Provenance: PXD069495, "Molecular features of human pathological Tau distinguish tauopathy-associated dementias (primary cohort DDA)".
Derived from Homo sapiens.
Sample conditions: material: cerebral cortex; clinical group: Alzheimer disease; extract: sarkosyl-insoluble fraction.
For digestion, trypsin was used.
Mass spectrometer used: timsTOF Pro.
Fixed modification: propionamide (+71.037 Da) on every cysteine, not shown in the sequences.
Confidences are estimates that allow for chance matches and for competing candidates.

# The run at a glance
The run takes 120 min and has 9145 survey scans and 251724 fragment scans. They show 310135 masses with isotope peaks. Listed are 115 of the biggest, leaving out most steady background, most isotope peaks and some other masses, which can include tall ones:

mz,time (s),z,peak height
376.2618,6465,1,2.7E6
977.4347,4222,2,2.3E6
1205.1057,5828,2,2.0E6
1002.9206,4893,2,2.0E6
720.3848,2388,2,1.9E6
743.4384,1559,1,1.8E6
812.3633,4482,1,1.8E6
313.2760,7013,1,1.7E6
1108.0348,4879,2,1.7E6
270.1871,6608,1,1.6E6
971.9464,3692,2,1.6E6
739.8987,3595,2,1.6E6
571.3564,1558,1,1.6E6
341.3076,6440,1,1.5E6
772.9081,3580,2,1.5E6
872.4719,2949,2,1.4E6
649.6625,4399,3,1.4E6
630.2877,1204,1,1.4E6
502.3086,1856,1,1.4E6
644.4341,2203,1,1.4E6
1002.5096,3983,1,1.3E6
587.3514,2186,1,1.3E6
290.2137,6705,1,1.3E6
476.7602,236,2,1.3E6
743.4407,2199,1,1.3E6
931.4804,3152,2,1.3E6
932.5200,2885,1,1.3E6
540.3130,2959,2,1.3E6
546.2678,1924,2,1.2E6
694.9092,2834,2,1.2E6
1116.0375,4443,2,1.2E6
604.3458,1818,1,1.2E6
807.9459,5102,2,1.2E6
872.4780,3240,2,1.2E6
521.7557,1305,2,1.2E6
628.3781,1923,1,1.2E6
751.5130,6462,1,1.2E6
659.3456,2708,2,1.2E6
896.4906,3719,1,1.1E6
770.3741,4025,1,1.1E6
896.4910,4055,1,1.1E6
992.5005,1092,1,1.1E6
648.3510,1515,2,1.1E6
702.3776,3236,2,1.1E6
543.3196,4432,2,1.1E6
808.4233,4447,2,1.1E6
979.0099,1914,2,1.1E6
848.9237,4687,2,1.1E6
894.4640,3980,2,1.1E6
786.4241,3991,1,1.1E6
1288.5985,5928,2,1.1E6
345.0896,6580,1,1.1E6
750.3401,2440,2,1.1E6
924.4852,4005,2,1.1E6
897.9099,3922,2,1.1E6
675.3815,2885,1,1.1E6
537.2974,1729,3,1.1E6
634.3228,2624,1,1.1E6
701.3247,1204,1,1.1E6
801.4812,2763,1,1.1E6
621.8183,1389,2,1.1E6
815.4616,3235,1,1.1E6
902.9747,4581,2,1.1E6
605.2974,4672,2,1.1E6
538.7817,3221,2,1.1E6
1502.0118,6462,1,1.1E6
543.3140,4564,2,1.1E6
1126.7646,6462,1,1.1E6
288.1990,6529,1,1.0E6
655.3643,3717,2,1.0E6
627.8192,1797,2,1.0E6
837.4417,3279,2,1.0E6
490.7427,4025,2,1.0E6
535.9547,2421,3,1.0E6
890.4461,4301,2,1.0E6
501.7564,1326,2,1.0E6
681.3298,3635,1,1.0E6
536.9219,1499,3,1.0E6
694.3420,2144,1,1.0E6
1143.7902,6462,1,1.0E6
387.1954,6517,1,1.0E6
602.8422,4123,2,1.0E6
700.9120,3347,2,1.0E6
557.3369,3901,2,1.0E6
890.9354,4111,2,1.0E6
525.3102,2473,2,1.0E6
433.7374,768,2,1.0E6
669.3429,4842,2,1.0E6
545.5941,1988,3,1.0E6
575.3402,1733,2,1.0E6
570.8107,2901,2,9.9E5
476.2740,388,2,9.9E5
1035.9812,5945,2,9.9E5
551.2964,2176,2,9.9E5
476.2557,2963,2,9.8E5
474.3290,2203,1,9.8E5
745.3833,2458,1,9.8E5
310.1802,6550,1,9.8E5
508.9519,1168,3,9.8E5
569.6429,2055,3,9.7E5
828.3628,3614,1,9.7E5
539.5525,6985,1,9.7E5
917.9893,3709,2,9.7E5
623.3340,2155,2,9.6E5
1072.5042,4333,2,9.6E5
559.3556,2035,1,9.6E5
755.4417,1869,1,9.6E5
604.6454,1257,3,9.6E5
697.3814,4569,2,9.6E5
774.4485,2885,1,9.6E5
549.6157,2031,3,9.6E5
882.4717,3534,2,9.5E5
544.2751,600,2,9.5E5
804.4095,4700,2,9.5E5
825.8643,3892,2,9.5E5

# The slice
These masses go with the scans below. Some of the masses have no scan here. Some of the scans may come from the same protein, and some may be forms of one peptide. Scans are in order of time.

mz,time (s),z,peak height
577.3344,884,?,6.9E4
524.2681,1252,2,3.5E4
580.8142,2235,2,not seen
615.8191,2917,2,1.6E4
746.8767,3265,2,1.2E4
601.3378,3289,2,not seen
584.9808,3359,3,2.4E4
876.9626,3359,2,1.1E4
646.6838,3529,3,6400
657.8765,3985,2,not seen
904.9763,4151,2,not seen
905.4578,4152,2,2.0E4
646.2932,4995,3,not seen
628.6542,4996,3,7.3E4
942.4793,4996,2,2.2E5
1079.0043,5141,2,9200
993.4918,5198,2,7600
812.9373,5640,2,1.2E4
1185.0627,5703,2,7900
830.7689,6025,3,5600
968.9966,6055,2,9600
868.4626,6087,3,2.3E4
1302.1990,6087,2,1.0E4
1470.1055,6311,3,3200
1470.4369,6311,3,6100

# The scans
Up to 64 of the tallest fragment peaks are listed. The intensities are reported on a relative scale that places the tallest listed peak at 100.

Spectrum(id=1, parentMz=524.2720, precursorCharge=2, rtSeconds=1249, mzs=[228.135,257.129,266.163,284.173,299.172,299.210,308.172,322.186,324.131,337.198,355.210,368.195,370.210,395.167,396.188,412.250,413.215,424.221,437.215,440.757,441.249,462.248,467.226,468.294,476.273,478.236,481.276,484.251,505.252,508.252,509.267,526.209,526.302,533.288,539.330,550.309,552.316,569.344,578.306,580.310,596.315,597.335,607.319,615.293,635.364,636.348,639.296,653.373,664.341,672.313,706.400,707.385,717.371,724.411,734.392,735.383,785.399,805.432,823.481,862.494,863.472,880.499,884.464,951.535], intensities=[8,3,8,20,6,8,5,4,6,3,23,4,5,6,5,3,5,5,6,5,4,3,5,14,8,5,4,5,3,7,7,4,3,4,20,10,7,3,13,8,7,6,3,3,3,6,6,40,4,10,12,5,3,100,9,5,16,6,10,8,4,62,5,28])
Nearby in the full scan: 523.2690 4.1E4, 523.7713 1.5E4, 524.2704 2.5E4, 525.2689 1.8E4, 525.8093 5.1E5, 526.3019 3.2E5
Assignment: YVLGHEAMK
ID confidence: 0.85
Close rivals: none of these, probability 0.15
From: Ubiquitin-like modifier-activating enzyme 1 (UBA1, P22314)
Annotation: 478.236 = y4+ | 615.293 = y5+ | 672.313 = y6+ | 785.399 = y7+ | 884.464 = y8+

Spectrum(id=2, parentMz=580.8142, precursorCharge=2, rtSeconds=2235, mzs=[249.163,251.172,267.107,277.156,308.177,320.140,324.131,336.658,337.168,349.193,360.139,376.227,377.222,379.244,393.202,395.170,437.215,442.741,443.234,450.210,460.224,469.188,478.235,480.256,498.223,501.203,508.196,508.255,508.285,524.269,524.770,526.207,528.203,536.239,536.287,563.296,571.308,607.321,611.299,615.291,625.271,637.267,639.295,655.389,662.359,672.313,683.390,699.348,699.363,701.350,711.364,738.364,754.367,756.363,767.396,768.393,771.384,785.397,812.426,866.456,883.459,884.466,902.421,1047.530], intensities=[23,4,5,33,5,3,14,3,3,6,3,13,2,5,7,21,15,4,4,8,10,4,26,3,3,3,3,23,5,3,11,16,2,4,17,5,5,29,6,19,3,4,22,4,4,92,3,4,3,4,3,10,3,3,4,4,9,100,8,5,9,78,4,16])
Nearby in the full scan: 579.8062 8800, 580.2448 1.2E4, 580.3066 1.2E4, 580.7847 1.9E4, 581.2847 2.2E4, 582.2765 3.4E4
Against scan 1, this peptide measures about 113.08 Da heavier. The peaks in common include scan 1's y4+, y5+, y6+, y7+ and y8+.
Assignment: LYVLGHEAMK
ID confidence: 0.99
From: Ubiquitin-like modifier-activating enzyme 1 (UBA1, P22314)
Annotation: 249.163 = a2+ | 267.107 = internal HE | 277.156 = b2+ | 324.131 = internal GHE | 336.658 = y6++ | 349.193 = y3+ | 376.227 = b3+ | 393.202 = y7++ | 395.170 = internal GHEA | 437.215 = internal LGHE | 442.741 = y8++ | 460.224 = y4-H2O+ | 469.188 = internal HEAM | 478.235 = y4+ | 524.269 = y9++ | 615.291 = y5+ | 655.389 = a6+ | 672.313 = y6+ | 683.390 = b6+ | 767.396 = y7-H2O+ | 785.397 = y7+ | 812.426 = b7+ | 866.456 = y8-H2O+ | 883.459 = b8+ | 884.466 = y8+ | 1047.530 = y9+

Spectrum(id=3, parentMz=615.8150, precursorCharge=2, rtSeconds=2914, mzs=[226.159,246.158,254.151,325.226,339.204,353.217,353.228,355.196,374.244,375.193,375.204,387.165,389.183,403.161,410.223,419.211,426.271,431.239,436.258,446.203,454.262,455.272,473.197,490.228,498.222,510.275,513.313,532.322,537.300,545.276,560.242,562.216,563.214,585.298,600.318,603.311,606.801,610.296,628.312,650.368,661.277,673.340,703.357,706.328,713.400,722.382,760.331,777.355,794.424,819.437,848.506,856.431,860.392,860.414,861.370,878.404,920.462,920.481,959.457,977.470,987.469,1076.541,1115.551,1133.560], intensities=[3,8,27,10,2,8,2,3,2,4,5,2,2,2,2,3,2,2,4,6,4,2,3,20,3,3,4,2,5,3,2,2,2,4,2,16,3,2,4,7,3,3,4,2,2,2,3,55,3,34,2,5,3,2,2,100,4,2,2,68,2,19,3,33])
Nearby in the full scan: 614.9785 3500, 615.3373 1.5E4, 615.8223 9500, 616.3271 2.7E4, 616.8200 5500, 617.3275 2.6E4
Assignment: PGVVTCLDEAR
ID confidence: 0.99
From: Ubiquitin-like modifier-activating enzyme 1 (UBA1, P22314)
Annotation: 226.159 = a3+ | 246.158 = y2+ | 254.151 = b3+ | 325.226 = a4+ | 353.217 = b4+ | 375.204 = y3+ | 389.183 = y6++ | 426.271 = a5+ | 436.258 = b5-H2O+ | 454.262 = b5+ | 473.197 = y4-NH3+ | 490.228 = y4+ | 585.298 = y5-H2O+ | 600.318 = a6+ | 603.311 = y5+ | 606.801 = prec-H2O++ | 610.296 = b6-H2O+ | 628.312 = b6+ | 760.331 = y6-NH3+ | 777.355 = y6+ | 856.431 = b8+ | 860.392 = y7-H2O+ | 861.370 = y7-NH3+ | 878.404 = y7+ | 959.457 = y8-H2O+ | 977.470 = y8+ | 1076.541 = y9+ | 1115.551 = y10-H2O+ | 1133.560 = y10+

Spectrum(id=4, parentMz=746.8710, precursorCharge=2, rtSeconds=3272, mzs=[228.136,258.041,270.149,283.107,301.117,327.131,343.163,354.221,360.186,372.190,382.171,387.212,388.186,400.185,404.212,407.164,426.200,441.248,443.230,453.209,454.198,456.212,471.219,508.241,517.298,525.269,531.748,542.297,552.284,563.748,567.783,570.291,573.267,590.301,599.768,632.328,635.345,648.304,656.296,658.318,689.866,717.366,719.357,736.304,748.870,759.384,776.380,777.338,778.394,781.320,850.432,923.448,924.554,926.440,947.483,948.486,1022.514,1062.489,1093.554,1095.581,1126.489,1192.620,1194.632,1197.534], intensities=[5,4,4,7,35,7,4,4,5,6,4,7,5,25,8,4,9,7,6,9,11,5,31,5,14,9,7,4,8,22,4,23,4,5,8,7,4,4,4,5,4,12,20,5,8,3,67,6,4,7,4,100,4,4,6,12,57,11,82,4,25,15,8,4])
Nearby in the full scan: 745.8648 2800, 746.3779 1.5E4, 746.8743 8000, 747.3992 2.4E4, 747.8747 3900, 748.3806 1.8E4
Assignment: DGQVAVFGSDLQEK
ID confidence: 0.99
From: Ubiquitin-like modifier-activating enzyme 1 (UBA1, P22314)
Annotation: 228.136 = internal QV | 283.107 = b3-H2O+ | 301.117 = b3+ | 372.190 = a4+ | 382.171 = b4-H2O+ | 400.185 = b4+ | 404.212 = y3+ | 453.209 = b5-H2O+ | 454.198 = b5-NH3+ | 471.219 = b5+ | 517.298 = y4+ | 542.297 = a6+ | 552.284 = b6-H2O+ | 570.291 = b6+ | 632.328 = y5+ | 717.366 = b7+ | 719.357 = y6+ | 776.380 = y7+ | 923.448 = y8+ | 1022.514 = y9+ | 1093.554 = y10+ | 1192.620 = y11+

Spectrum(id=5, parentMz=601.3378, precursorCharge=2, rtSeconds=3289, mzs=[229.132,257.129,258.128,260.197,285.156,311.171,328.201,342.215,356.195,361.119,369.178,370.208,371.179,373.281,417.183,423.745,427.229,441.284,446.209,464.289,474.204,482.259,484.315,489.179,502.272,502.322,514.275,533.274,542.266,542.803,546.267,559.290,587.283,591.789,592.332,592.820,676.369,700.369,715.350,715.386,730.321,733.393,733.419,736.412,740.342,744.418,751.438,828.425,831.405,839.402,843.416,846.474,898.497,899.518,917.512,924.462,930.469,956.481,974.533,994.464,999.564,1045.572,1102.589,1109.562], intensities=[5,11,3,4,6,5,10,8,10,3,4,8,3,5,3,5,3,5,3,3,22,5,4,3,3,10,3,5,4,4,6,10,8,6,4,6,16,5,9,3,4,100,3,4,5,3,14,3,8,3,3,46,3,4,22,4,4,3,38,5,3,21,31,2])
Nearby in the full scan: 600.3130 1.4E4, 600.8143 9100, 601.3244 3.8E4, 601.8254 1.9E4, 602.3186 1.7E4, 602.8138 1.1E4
Assignment: VGAGAIGCELLK
ID confidence: 0.99
From: Ubiquitin-like modifier-activating enzyme 1 (UBA1, P22314) (or a close relative)
Annotation: 260.197 = y2+ | 285.156 = b4+ | 356.195 = b5+ | 361.119 = internal GCE | 373.281 = y3+ | 417.183 = internal CEL | 423.745 = y7++ | 474.204 = internal IGCE | 484.315 = y4-H2O+ | 502.322 = y4+ | 592.332 = prec-H2O++ | 592.820 = prec-NH3++ | 676.369 = y5+ | 715.386 = y6-H2O+ | 733.393 = y6+ | 846.474 = y7+ | 917.512 = y8+ | 924.462 = b10-H2O+ | 974.533 = y9+ | 1045.572 = y10+ | 1102.589 = y11+

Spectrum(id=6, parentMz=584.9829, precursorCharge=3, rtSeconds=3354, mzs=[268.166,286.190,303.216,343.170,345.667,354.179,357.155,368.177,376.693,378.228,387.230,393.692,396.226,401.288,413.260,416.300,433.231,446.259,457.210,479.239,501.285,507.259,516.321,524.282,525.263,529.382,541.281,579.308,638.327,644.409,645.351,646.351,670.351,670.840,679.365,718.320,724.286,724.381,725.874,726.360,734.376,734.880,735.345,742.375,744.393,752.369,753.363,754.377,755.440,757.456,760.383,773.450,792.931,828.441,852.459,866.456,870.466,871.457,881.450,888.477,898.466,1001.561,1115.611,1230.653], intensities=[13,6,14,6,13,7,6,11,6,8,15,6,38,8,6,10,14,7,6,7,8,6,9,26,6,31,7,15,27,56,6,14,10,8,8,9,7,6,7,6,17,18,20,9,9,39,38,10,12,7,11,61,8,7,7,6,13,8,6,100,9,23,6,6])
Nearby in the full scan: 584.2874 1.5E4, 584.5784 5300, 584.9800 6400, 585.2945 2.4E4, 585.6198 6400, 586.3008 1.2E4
Assignment: PAVQQNNLDEDLIRK
ID confidence: 0.99
From: Ubiquitin-like modifier-activating enzyme 1 (UBA1, P22314)
Annotation: 268.166 = b3+ | 286.190 = y2-NH3+ | 303.216 = y2+ | 357.155 = internal QNN | 378.228 = y6-H2O++ | 387.230 = y6++ | 396.226 = b4+ | 416.300 = y3+ | 501.285 = y8++ | 507.259 = b5-NH3+ | 524.282 = b5+ | 529.382 = y4+ | 579.308 = prec-NH3+++ | 638.327 = b6+ | 644.409 = y5+ | 670.351 = y11-H2O++ | 670.840 = y11-NH3++ | 679.365 = y11++ | 734.376 = y12-H2O++ | 734.880 = y12-NH3++ | 735.345 = b7-NH3+ | 752.369 = b7+ | 755.440 = y6-H2O+ | 773.450 = y6+ | 792.931 = y13++ | 828.441 = y14++ | 870.466 = y7-H2O+ | 871.457 = y7-NH3+ | 888.477 = y7+ | 1001.561 = y8+ | 1115.611 = y9+

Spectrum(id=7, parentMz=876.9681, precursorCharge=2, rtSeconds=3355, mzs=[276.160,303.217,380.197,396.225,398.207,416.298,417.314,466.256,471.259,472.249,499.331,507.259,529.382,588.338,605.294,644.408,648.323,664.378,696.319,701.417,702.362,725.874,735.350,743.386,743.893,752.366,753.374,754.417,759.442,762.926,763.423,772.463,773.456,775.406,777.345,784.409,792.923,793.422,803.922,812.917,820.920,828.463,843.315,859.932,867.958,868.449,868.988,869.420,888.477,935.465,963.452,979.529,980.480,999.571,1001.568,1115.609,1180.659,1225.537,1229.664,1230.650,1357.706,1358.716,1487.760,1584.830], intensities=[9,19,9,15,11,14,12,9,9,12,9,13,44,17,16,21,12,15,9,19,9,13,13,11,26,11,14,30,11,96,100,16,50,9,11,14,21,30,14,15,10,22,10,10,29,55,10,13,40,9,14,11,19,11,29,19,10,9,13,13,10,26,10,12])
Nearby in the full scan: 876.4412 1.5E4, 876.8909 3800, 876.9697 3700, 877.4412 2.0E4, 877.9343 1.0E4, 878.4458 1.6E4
The same neutral mass as scan 6, in a different charge state and at about the same time. The peaks in common include scan 6's y3+, y4+, y5+, y6+, y7+, y8+, y9+ and y13++.
Assignment: PAVQQNNLDEDLIRK
ID confidence: 0.99
From: Ubiquitin-like modifier-activating enzyme 1 (UBA1, P22314)
Annotation: 303.217 = y2+ | 396.225 = b4+ | 416.298 = y3+ | 507.259 = b5-NH3+ | 529.382 = y4+ | 644.408 = y5+ | 735.350 = b7-NH3+ | 743.386 = y12++ | 752.366 = b7+ | 773.456 = y6+ | 784.409 = y13-NH3++ | 792.923 = y13++ | 793.422 = y13++ isotope | 803.922 = b14++ | 867.958 = prec-H2O++ | 868.449 = prec-NH3++ | 888.477 = y7+ | 963.452 = b9-NH3+ | 980.480 = b9+ | 1001.568 = y8+ | 1115.609 = y9+ | 1229.664 = y10+ | 1357.706 = y11+ | 1584.830 = y13+

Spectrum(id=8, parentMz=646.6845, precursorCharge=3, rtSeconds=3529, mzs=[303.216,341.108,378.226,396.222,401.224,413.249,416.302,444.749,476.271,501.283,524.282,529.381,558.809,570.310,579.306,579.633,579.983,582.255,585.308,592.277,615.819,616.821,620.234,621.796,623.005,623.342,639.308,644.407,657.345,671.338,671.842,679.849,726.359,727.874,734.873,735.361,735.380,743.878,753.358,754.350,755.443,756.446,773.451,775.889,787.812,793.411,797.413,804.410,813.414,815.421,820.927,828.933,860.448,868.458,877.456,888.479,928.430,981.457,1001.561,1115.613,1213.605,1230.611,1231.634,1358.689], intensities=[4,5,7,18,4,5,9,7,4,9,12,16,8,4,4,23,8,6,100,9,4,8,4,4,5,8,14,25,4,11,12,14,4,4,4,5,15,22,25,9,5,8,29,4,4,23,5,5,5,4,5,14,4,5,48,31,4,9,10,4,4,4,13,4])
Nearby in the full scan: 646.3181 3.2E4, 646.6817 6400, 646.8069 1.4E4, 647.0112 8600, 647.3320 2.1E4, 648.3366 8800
Compared with scan 6, the neutral mass is about 185.10 Da heavier. Shared peaks include that scan's y3+, y4+, y5+, y6+, y7+, y8+, y8++ and y9+.
Assignment: ALPAVQQN[+0.9840]NLDEDLIRK
ID confidence: 0.65
Close rivals: ALPAVQQNN[+0.9840]LDEDLIRK, probability 0.35
From: Ubiquitin-like modifier-activating enzyme 1 (UBA1, P22314)
Annotation, assuming the first: 303.216 = y2+ | 378.226 = y6-H2O++ | 396.222 = internal PAVQ | 416.302 = y3+ | 501.283 = y8++ | 524.282 = internal PAVQQ | 529.381 = y4+ | 585.308 = y15+++ | 615.819 = y10++ | 623.005 = y16+++ | 623.342 = y16+++ isotope | 639.308 = internal PAVQQN[+0.9840] | 644.407 = y5+ | 671.338 = y11-NH3++ | 671.842 = y11-NH3++ isotope | 679.849 = y11++ | 734.873 = y12-H2O++ | 735.361 = y12-NH3++ | 743.878 = y12++ | 755.443 = y6-H2O+ | 773.451 = y6+ | 793.411 = y13++ | 828.933 = y14++ | 868.458 = y15-H2O++ | 877.456 = y15++ | 888.479 = y7+ | 1001.561 = y8+ | 1115.613 = y9+ | 1213.605 = y10-NH3+ | 1358.689 = y11+

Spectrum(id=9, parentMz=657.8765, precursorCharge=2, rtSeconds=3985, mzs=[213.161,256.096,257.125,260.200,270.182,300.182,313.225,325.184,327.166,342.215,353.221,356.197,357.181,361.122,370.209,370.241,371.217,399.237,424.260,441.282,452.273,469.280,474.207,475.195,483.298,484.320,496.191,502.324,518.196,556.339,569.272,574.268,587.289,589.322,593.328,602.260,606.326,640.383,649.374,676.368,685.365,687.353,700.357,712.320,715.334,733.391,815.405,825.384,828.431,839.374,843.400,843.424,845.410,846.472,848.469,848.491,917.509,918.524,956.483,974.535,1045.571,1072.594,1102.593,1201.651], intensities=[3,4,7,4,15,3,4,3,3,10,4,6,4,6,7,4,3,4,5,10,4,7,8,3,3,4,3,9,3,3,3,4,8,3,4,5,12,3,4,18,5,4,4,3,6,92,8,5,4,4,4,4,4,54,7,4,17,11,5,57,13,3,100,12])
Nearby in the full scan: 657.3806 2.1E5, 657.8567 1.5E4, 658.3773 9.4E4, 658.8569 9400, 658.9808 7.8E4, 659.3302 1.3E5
Compared with scan 5, this peptide measures about 113.08 Da heavier. The peaks in common include scan 5's y4+, y5+, y6+, y7+, y8+, y9+, y10+ and y11+. Moved by the same mass: scan 5's b5+ to 469.280 (b6+ here).
Assignment: LVGAGAIGCELLK
ID confidence: 0.99
From: Ubiquitin-like modifier-activating enzyme 1 (UBA1, P22314) (or a close relative)
Annotation: 213.161 = b2+ | 257.125 = internal GAGA | 260.200 = y2+ | 270.182 = b3+ | 441.282 = a6+ | 469.280 = b6+ | 484.320 = y4-H2O+ | 502.324 = y4+ | 649.374 = prec-NH3++ | 676.368 = y5+ | 733.391 = y6+ | 846.472 = y7+ | 917.509 = y8+ | 974.535 = y9+ | 1045.571 = y10+ | 1102.593 = y11+ | 1201.651 = y12+

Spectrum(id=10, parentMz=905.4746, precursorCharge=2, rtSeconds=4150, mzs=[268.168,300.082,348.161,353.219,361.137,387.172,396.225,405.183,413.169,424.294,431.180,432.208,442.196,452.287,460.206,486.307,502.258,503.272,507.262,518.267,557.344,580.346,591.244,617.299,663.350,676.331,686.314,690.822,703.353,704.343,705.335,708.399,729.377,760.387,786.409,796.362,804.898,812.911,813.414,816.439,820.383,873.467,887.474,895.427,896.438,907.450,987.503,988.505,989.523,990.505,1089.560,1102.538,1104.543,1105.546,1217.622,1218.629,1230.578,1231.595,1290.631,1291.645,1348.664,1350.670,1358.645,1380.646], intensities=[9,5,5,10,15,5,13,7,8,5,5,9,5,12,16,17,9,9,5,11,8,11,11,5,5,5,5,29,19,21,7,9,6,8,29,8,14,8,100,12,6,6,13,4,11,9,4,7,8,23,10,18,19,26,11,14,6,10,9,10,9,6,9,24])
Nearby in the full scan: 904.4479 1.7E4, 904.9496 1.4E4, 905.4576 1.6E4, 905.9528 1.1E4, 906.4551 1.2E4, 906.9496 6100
Assignment: ALPAVQQNN[+0.9840]LDEDLIR
ID confidence: 0.50
Close rivals: ALPAVQQN[+0.9840]NLDEDLIR, probability 0.45
From: Ubiquitin-like modifier-activating enzyme 1 (UBA1, P22314)
Annotation, assuming the first: 268.168 = internal PAV | 353.219 = b4+ | 396.225 = internal PAVQ | 424.294 = a5+ | 452.287 = b5+ | 580.346 = b6+ | 708.399 = b7+ | 729.377 = y12++ | 760.387 = y6+ | 804.898 = y14-NH3++ | 813.414 = y14++ | 873.467 = y7+ | 988.505 = y8+ | 1102.538 = y9+ | 1230.578 = y10+ | 1358.645 = y11+

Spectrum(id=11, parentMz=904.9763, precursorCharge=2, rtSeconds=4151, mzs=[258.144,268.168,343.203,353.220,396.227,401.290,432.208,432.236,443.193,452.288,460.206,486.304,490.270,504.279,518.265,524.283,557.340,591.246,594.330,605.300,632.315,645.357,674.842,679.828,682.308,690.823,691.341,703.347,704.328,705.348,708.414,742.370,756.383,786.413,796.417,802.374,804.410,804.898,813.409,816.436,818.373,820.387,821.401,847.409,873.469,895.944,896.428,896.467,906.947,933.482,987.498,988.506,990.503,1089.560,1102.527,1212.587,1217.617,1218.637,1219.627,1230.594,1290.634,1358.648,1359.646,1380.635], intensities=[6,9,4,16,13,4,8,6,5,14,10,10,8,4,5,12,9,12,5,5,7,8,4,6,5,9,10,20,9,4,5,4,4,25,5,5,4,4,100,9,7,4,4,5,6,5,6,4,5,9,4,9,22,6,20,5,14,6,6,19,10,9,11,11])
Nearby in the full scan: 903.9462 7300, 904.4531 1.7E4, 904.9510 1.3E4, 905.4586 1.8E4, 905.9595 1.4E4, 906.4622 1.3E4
Assignment: ALPAVQQNNLDEDLIR
ID confidence: 0.90
From: Ubiquitin-like modifier-activating enzyme 1 (UBA1, P22314)
Annotation: 353.220 = b4+ | 401.290 = y3+ | 452.288 = b5+ | 645.357 = y5+ | 708.414 = b7+ | 742.370 = y6-H2O+ | 804.410 = y14-NH3++ | 873.469 = y7+ | 896.467 = prec-NH3++ | 987.498 = y8+ | 1212.587 = y10-NH3+
Likely also present: ASSDVMLNGFGGDAPTLR, charge 2, m/z 904.44; its peaks: 460.206 = b5+ | 486.304 = y4+ | 557.340 = y5+ | 591.246 = b6+ | 704.328 = b7+ | 786.413 = y8+ | 818.373 = b8+ | 933.482 = y9+ | 990.503 = y10+

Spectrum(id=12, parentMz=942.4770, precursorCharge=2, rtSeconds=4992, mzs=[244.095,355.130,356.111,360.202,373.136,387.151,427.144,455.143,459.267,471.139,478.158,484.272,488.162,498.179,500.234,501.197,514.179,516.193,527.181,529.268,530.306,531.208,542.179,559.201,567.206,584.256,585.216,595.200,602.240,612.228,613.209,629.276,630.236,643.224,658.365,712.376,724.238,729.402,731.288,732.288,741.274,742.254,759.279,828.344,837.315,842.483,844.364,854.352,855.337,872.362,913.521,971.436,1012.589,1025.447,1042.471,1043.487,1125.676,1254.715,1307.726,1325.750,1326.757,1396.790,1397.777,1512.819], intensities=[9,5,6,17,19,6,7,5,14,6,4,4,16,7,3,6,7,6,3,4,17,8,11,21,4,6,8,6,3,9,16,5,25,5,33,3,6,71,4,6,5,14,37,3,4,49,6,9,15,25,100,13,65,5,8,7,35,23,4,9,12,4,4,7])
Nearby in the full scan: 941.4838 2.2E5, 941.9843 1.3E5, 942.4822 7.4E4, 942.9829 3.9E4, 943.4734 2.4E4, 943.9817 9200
Assignment: NEEDAAELVALAQAVNAR
ID confidence: 0.99
From: Ubiquitin-like modifier-activating enzyme 1 (UBA1, P22314)
Annotation: 244.095 = b2+ | 355.130 = b3-H2O+ | 356.111 = b3-NH3+ | 360.202 = y3+ | 373.136 = b3+ | 387.151 = internal EDAA | 459.267 = y4+ | 471.139 = b4-NH3+ | 488.162 = b4+ | 530.306 = y5+ | 531.208 = a5+ | 542.179 = b5-NH3+ | 559.201 = b5+ | 602.240 = a6+ | 612.228 = b6-H2O+ | 613.209 = b6-NH3+ | 630.236 = b6+ | 658.365 = y6+ | 712.376 = y7-NH3+ | 729.402 = y7+ | 731.288 = a7+ | 741.274 = b7-H2O+ | 742.254 = b7-NH3+ | 759.279 = b7+ | 842.483 = y8+ | 844.364 = a8+ | 854.352 = b8-H2O+ | 855.337 = b8-NH3+ | 872.362 = b8+ | 913.521 = y9+ | 971.436 = b9+ | 1012.589 = y10+ | 1025.447 = b10-NH3+ | 1042.471 = b10+ | 1125.676 = y11+ | 1254.715 = y12+ | 1325.750 = y13+ | 1326.757 = y13+ isotope | 1396.790 = y14+

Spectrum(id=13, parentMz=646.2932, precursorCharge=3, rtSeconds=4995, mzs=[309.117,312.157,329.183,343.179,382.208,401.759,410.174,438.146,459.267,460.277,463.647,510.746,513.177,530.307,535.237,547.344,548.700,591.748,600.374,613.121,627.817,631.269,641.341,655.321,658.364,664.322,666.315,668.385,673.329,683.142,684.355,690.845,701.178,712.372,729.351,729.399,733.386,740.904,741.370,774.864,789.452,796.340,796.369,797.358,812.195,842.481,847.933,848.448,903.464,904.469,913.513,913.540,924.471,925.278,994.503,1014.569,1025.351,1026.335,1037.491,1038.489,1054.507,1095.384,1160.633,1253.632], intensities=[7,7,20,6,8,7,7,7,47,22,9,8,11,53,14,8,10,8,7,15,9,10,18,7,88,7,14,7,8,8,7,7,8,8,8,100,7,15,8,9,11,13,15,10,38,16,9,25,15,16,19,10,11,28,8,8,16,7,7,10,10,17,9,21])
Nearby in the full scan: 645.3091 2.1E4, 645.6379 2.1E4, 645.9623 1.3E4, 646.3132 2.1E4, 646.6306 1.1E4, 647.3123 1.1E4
Relative to scan 12, this peptide measures about 52.92 Da heavier. The peaks in common include that scan's y4+, y5+, y6+, y7+, y8+ and y9+. Shifted by that mass: scan 12's b6+ to 683.142, b7+ to 812.195, b8+ to 925.278, b10+ to 1095.384.
Assignment: NEEDAAELVALAQAVNAR, carrying an iron(III) ion in place of three protons (+52.911 Da) at an undetermined site
ID confidence: 0.90
From: Ubiquitin-like modifier-activating enzyme 1 (UBA1, P22314)
Annotation: 343.179 = y3-NH3+ | 459.267 = y4+ | 530.307 = y5+ | 641.341 = y6-NH3+ | 658.364 = y6+ | 683.142 = b6+ | 712.372 = y7-NH3+ | 729.399 = y7+ | 812.195 = b7+ | 842.481 = y8+ | 913.513 = y9+ | 925.278 = b8+ | 1095.384 = b10+

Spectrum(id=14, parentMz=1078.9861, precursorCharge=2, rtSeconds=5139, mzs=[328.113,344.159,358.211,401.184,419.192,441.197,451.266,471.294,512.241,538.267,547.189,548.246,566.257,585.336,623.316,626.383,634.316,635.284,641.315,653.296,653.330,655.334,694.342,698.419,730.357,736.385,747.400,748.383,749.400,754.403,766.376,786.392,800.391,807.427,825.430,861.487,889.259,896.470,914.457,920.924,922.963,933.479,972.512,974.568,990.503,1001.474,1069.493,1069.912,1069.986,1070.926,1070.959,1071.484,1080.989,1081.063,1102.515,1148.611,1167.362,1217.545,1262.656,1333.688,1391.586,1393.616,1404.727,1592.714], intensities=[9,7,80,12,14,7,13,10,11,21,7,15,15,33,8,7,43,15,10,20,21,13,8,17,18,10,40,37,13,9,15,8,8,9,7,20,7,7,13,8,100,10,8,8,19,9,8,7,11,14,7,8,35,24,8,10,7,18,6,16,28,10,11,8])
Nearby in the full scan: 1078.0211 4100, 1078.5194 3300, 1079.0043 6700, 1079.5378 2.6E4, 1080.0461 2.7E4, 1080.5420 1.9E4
Assignment: GPYTFSICDTSNFSDYIR
ID confidence: 0.99
From: Ubiquitin-like modifier-activating enzyme 1 (UBA1, P22314)
Annotation: 401.184 = b4-H2O+ | 419.192 = b4+ | 451.266 = y3+ | 538.267 = a5+ | 548.246 = b5-H2O+ | 566.257 = b5+ | 635.284 = b6-H2O+ | 653.296 = b6+ | 653.330 = y5+ | 766.376 = b7+ | 800.391 = y6+ | 1001.474 = y8+ | 1069.986 = prec-H2O++ | 1102.515 = y9+ | 1217.545 = y10+ | 1391.586 = y11+

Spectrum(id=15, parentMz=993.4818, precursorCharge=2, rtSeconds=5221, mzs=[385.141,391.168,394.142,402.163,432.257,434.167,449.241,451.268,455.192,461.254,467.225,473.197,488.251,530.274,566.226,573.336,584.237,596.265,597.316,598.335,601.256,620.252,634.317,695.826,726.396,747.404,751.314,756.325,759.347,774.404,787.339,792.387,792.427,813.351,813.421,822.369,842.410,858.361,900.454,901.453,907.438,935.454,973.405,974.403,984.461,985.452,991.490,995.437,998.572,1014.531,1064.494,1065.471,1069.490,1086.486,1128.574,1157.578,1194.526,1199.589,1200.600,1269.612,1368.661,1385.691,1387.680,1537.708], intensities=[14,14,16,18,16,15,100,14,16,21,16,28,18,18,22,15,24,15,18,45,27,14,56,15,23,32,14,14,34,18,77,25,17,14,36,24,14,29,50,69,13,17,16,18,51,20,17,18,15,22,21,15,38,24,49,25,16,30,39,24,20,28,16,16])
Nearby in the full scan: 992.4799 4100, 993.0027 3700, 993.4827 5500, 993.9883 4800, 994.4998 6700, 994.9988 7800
Assignment: DQGTAQWADLSSQFYLR
ID confidence: 0.99
From: Ubiquitin-like modifier-activating enzyme 1 (UBA1, P22314)
Annotation: 385.141 = b4-NH3+ | 402.163 = b4+ | 451.268 = y3+ | 455.192 = b5-H2O+ | 473.197 = b5+ | 584.237 = b6-NH3+ | 598.335 = y4+ | 601.256 = b6+ | 726.396 = y5+ | 759.347 = a7+ | 787.339 = b7+ | 813.421 = y6+ | 858.361 = b8+ | 900.454 = y7+ | 973.405 = b9+ | 974.403 = b9+ isotope | 984.461 = prec-H2O++ | 1086.486 = b10+ | 1128.574 = y9+ | 1199.589 = y10+ | 1200.600 = y10+ isotope | 1368.661 = y11-NH3+ | 1385.691 = y11+

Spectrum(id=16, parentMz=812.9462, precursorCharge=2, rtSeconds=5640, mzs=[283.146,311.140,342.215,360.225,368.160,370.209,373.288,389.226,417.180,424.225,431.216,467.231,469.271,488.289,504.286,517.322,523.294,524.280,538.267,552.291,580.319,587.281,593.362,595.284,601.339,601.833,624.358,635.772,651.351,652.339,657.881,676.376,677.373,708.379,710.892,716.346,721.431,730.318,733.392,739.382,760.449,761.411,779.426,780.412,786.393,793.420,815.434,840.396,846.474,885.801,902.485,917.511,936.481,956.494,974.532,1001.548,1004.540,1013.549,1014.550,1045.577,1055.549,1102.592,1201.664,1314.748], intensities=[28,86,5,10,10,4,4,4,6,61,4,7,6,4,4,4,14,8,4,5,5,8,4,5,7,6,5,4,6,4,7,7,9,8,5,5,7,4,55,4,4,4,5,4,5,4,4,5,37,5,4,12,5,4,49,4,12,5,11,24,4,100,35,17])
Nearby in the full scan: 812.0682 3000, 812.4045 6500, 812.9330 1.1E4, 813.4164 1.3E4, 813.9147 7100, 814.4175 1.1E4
Compared with scan 9, this peptide measures about 310.14 Da heavier. Shared peaks include that scan's y5+, y6+, y7+, y8+, y9+, y10+, y11+ and y12+. Moved by the same mass: scan 9's b2+ to 523.294 (b4+ here), b3+ to 580.319 (b5+ here).
Assignment: YFLVGAGAIGCELLK
ID confidence: 0.99
From: Ubiquitin-like modifier-activating enzyme 1 (UBA1, P22314)
Annotation: 283.146 = a2+ | 311.140 = b2+ | 373.288 = y3+ | 417.180 = internal CEL | 424.225 = b3+ | 523.294 = b4+ | 580.319 = b5+ | 601.339 = y12++ | 651.351 = b6+ | 657.881 = y13++ | 676.376 = y5+ | 708.379 = b7+ | 733.392 = y6+ | 761.411 = b8-H2O+ | 846.474 = y7+ | 917.511 = y8+ | 974.532 = y9+ | 1045.577 = y10+ | 1102.592 = y11+ | 1201.664 = y12+ | 1314.748 = y13+

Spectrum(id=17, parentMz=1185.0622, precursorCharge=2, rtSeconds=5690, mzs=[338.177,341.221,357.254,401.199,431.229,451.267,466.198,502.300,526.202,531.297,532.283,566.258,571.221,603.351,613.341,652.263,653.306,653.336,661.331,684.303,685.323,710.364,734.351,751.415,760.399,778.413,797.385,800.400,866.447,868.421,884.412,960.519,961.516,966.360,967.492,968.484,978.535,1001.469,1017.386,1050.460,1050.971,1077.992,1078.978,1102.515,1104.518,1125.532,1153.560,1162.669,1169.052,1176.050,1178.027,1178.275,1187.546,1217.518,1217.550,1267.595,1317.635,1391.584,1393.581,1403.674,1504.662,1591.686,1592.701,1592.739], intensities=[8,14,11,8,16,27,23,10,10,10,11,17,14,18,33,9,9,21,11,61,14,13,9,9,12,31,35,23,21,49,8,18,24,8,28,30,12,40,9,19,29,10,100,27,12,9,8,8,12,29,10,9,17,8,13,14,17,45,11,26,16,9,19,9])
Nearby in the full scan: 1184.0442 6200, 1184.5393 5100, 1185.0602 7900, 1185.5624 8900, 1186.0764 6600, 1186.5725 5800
Relative to scan 14, the neutral mass is about 212.15 Da heavier. Shared peaks include scan 14's y3+, y5+, y6+, y8+, y9+, y10+ and y11+. Moved by the same mass: that scan's b5+ to 778.413 (b7+ here), b7+ to 978.535 (b9+ here).
Assignment: VLGPYTFSICDTSNFSDYIR
ID confidence: 0.99
From: Ubiquitin-like modifier-activating enzyme 1 (UBA1, P22314)
Annotation: 431.229 = internal LGPY | 451.267 = y3+ | 613.341 = b6-H2O+ | 653.336 = y5+ | 760.399 = b7-H2O+ | 778.413 = b7+ | 800.400 = y6+ | 960.519 = b9-H2O+ | 978.535 = b9+ | 1001.469 = y8+ | 1050.460 = y17++ | 1078.978 = y18++ | 1102.515 = y9+ | 1176.050 = prec-H2O++ | 1217.550 = y10+ | 1267.595 = b11+ | 1391.584 = y11+ | 1504.662 = y12+ | 1591.686 = y13+

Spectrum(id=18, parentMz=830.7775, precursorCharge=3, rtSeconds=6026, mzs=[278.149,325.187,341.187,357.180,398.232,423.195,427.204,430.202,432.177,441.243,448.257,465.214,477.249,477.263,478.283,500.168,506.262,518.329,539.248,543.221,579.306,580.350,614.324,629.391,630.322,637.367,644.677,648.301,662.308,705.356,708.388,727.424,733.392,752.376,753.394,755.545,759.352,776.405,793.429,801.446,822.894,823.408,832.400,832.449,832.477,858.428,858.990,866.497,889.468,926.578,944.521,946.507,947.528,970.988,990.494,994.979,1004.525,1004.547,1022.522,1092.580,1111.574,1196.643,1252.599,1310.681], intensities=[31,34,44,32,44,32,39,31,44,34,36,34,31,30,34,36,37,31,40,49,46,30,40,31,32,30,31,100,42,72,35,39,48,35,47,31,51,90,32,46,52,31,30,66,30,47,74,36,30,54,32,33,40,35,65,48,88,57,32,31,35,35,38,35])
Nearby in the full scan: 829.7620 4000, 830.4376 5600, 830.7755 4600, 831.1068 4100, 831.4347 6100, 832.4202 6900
Assignment: AYVAAGDLAPINAFIGGLAAQEVMK
ID confidence: 0.85
Close rivals: none of these, probability 0.15
From: Ubiquitin-like modifier-activating enzyme 1 (UBA1, P22314)
Annotation: 278.149 = y2+ | 506.262 = y4+ | 648.301 = b7+ | 705.356 = y6+ | 759.352 = y7-NH3+ | 776.405 = y7+ | 832.400 = b9+ | 889.468 = y8+ | 946.507 = y9+ | 970.988 = y19-NH3++

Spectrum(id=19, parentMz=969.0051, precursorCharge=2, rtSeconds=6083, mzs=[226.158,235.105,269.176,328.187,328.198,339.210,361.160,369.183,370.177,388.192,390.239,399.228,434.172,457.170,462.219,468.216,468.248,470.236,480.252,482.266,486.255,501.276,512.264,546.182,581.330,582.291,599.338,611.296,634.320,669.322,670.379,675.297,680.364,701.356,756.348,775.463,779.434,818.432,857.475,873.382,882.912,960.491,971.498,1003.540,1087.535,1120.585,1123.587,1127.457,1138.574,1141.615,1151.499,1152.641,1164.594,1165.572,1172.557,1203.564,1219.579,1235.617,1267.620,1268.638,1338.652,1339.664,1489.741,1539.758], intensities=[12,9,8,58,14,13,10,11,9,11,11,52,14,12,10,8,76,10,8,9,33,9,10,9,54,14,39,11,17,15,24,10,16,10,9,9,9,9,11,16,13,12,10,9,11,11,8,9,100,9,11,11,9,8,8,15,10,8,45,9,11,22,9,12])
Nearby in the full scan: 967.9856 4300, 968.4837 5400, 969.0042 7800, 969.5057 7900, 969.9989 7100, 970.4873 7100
Assignment: [+27.9949]-SLVASLAEPDFVVTDFAK
ID confidence: 0.90
From: Ubiquitin-like modifier-activating enzyme 1 (UBA1, P22314)
Annotation: 328.187 = b3+ | 399.228 = b4+ | 468.248 = b5-H2O+ | 480.252 = y4+ | 486.255 = b5+ | 512.264 = y9-H2O++ | 581.330 = b6-H2O+ | 599.338 = b6+ | 634.320 = y11++ | 670.379 = b7+ | 680.364 = y6+ | 779.434 = y7+ | 960.491 = prec-NH3++ | 1120.585 = y10-H2O+ | 1138.574 = y10+ | 1267.620 = y11+ | 1338.652 = y12+

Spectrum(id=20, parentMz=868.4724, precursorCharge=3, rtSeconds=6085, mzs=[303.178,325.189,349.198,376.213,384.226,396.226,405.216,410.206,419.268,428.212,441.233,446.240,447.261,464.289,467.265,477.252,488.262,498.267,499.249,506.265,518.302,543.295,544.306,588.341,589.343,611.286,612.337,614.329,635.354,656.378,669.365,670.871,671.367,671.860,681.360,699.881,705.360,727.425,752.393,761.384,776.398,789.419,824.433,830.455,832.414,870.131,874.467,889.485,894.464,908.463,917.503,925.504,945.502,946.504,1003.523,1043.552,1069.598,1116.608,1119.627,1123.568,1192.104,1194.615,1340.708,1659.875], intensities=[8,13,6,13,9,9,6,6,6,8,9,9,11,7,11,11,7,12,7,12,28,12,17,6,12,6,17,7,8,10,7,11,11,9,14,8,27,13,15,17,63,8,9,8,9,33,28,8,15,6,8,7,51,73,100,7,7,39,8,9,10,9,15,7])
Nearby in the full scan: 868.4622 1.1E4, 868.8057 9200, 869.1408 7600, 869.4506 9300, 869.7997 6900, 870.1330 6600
Relative to scan 18, this peptide measures about 113.08 Da heavier. The peaks in common include that scan's y4+, y6+, y7+, y8+ and y9+. Shifted by that mass: that scan's b7+ to 761.384 (b8+ here), b9+ to 945.502 (b10+ here).
Assignment: LAYVAAGDLAPINAFIGGLAAQEVMK
ID confidence: 0.99
From: Ubiquitin-like modifier-activating enzyme 1 (UBA1, P22314)
Annotation: 325.189 = internal PIN | 384.226 = internal LAAQ | 396.226 = internal APIN | 405.216 = internal AYVA | 419.268 = a4+ | 428.212 = internal AQEV | 446.240 = internal INAF | 447.261 = b4+ | 506.265 = y4+ | 518.302 = b5+ | 543.295 = internal PINAF | 656.378 = internal PINAFI | 705.360 = y6+ | 761.384 = b8+ | 776.398 = y7+ | 874.467 = b9+ | 889.485 = y8+ | 945.502 = b10+ | 946.504 = y9+ | 1003.523 = y10+ | 1043.552 = y21++ | 1116.608 = y11+

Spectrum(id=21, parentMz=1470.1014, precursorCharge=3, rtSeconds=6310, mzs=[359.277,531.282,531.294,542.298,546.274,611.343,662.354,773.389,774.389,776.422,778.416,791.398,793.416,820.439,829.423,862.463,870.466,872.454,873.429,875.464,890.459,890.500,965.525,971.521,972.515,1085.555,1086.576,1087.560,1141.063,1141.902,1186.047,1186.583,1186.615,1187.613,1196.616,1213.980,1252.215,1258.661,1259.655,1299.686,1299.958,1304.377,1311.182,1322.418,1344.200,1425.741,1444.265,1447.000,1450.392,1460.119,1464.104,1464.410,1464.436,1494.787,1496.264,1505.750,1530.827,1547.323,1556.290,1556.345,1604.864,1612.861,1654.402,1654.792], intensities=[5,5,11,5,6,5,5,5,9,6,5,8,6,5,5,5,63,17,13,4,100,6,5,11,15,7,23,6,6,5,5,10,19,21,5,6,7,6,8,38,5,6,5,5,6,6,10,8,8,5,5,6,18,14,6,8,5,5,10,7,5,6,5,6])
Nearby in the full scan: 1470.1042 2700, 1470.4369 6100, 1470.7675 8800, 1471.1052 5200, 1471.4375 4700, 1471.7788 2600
Assignment: LAELNSYVPVTAYTGPLVEDFLSGFQVVVLTNTPLEDQLR
ID confidence: 0.90
From: Ubiquitin-like modifier-activating enzyme 1 (UBA1, P22314)
Annotation: 531.294 = y4+ | 773.389 = b7-H2O+ | 791.398 = b7+ | 862.463 = a8+ | 870.466 = y7+ | 872.454 = b8-H2O+ | 873.429 = b8-NH3+ | 890.459 = b8+ | 971.521 = y8+ | 1085.555 = y9+ | 1086.576 = b10+ | 1186.615 = y10+ | 1187.613 = b11+ | 1258.661 = b12+ | 1259.655 = b12+ isotope | 1299.686 = y11+ | 1464.104 = prec-H2O+++ | 1464.436 = prec-NH3+++ | 1505.750 = b14-NH3+

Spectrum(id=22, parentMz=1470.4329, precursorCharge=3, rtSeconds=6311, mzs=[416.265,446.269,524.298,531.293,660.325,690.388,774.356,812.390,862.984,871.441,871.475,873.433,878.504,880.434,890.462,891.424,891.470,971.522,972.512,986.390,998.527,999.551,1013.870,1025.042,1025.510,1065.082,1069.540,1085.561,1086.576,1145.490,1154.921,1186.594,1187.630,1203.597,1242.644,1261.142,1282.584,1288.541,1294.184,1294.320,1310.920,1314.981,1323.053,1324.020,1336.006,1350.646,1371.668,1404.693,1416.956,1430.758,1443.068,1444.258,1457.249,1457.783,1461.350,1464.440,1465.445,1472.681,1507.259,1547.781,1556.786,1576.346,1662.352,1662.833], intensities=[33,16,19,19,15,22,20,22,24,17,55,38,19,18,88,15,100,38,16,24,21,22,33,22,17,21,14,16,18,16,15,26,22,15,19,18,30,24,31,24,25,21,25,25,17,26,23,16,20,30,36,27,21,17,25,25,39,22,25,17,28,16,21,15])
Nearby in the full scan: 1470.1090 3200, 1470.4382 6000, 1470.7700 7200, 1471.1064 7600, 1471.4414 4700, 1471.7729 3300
Relative to scan 21, this peptide measures about 0.99 Da heavier. Recurring here: scan 21's b8+, b10+, b11+, y4+, y8+, y9+ and y10+.
Assignment: LAELNSYVPVTAYTGPLVEDFLSGFQ[+0.9840]VVVLTNTPLEDQLR
ID confidence: 0.65
Close rivals: none of these, probability 0.35
From: Ubiquitin-like modifier-activating enzyme 1 (UBA1, P22314), if the peptide is right
Annotation: 416.265 = y3+ | 531.293 = y4+ | 660.325 = y5+ | 774.356 = b7-NH3+ | 873.433 = b8-NH3+ | 890.462 = b8+ | 891.470 = b8+ isotope | 971.522 = y8+ | 1069.540 = b10-NH3+ | 1085.561 = y9+ | 1086.576 = b10+ | 1186.594 = y10+ | 1187.630 = b11+ | 1261.142 = y22++ | 1404.693 = b13-NH3+ | 1444.258 = y26++ | 1464.440 = prec-H2O+++ | 1662.352 = y30++

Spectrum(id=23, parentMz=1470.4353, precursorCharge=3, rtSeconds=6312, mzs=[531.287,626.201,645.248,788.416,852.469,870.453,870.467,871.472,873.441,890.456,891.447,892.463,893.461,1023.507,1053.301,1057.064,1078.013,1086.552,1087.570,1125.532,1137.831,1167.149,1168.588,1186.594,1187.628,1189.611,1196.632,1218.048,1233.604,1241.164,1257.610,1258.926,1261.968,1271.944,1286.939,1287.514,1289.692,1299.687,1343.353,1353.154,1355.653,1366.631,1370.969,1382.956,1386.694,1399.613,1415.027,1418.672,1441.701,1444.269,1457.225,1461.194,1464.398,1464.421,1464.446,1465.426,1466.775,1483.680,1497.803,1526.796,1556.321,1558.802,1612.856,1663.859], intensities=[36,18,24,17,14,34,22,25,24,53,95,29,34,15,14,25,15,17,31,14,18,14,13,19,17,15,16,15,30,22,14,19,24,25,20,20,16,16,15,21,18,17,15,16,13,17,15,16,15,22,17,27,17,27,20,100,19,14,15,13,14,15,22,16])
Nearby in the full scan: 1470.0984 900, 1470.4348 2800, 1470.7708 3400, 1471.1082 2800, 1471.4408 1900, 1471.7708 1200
Assignment: LAELNSYVPVTAYTGPLVEDFLSGFQVVVLTNTPLEDQLR picked at isotope +1
ID confidence: 0.20
Close rivals: LAELNSYVPVTAYTGPLVEDFLSGFQ[+0.9840]VVVLTNTPLEDQLR, probability 0.20; LAELN[+0.9840]SYVPVTAYTGPLVEDFLSGFQVVVLTNTPLEDQLR, probability 0.15; none of these, probability 0.45
From: Ubiquitin-like modifier-activating enzyme 1 (UBA1, P22314), if the peptide is right
Annotation, assuming the first: 531.287 = y4+ | 870.467 = y7+ | 871.472 = y7+ isotope | 873.441 = b8-NH3+ | 890.456 = b8+ | 1168.588 = y10-H2O+ | 1186.594 = y10+ | 1187.628 = b11+ | 1299.687 = y11+ | 1464.421 = prec-NH3+++ | 1497.803 = y13+

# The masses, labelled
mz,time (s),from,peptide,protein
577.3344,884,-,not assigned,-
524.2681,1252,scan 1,YVLGHEAMK,UBA1
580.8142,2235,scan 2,LYVLGHEAMK,UBA1
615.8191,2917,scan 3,PGVVTCLDEAR,UBA1
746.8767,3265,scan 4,DGQVAVFGSDLQEK,UBA1
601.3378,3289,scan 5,VGAGAIGCELLK,UBA1 (or a close relative)
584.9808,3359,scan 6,PAVQQNNLDEDLIRK,UBA1
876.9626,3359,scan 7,PAVQQNNLDEDLIRK,UBA1
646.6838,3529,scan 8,ALPAVQQN[+0.9840]NLDEDLIRK (site uncertain),UBA1
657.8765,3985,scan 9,LVGAGAIGCELLK,UBA1 (or a close relative)
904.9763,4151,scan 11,ALPAVQQNNLDEDLIR,UBA1
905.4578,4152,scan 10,ALPAVQQNN[+0.9840]LDEDLIR (site uncertain),UBA1
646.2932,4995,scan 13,"NEEDAAELVALAQAVNAR, carrying an iron(III) ion in place of three protons (+52.911 Da) at an undetermined site",UBA1
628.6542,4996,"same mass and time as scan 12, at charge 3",NEEDAAELVALAQAVNAR,UBA1
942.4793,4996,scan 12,NEEDAAELVALAQAVNAR,UBA1
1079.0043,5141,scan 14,GPYTFSICDTSNFSDYIR,UBA1
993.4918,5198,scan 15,DQGTAQWADLSSQFYLR,UBA1
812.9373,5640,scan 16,YFLVGAGAIGCELLK,UBA1
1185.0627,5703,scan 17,VLGPYTFSICDTSNFSDYIR,UBA1
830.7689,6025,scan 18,AYVAAGDLAPINAFIGGLAAQEVMK,UBA1
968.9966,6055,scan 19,[+27.9949]-SLVASLAEPDFVVTDFAK,UBA1
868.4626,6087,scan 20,LAYVAAGDLAPINAFIGGLAAQEVMK,UBA1
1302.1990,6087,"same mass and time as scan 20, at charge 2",LAYVAAGDLAPINAFIGGLAAQEVMK,UBA1
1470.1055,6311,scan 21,LAELNSYVPVTAYTGPLVEDFLSGFQVVVLTNTPLEDQLR,UBA1
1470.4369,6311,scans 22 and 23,LAELNSYVPVTAYTGPLVEDFLSGFQ[+0.9840]VVVLTNTPLEDQLR (uncertain),"UBA1, if the peptide is right"

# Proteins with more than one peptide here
- Scans 1, 2, 3, 4, 5, 6, 7, 8, 9, 10, 11, 12, 13, 14, 15, 16, 17, 18, 19, 20 and 21: 18 peptides of Ubiquitin-like modifier-activating enzyme 1 (UBA1, P22314). These scans cover residues 59-68, 103-119, 135-174, 229-239, 269-288, 305-322, 351-411, 452-465 and 471-485 of its 1058 residues. 2 of the peptides could also come from a close relative. Scans 22 and 23 may belong here too.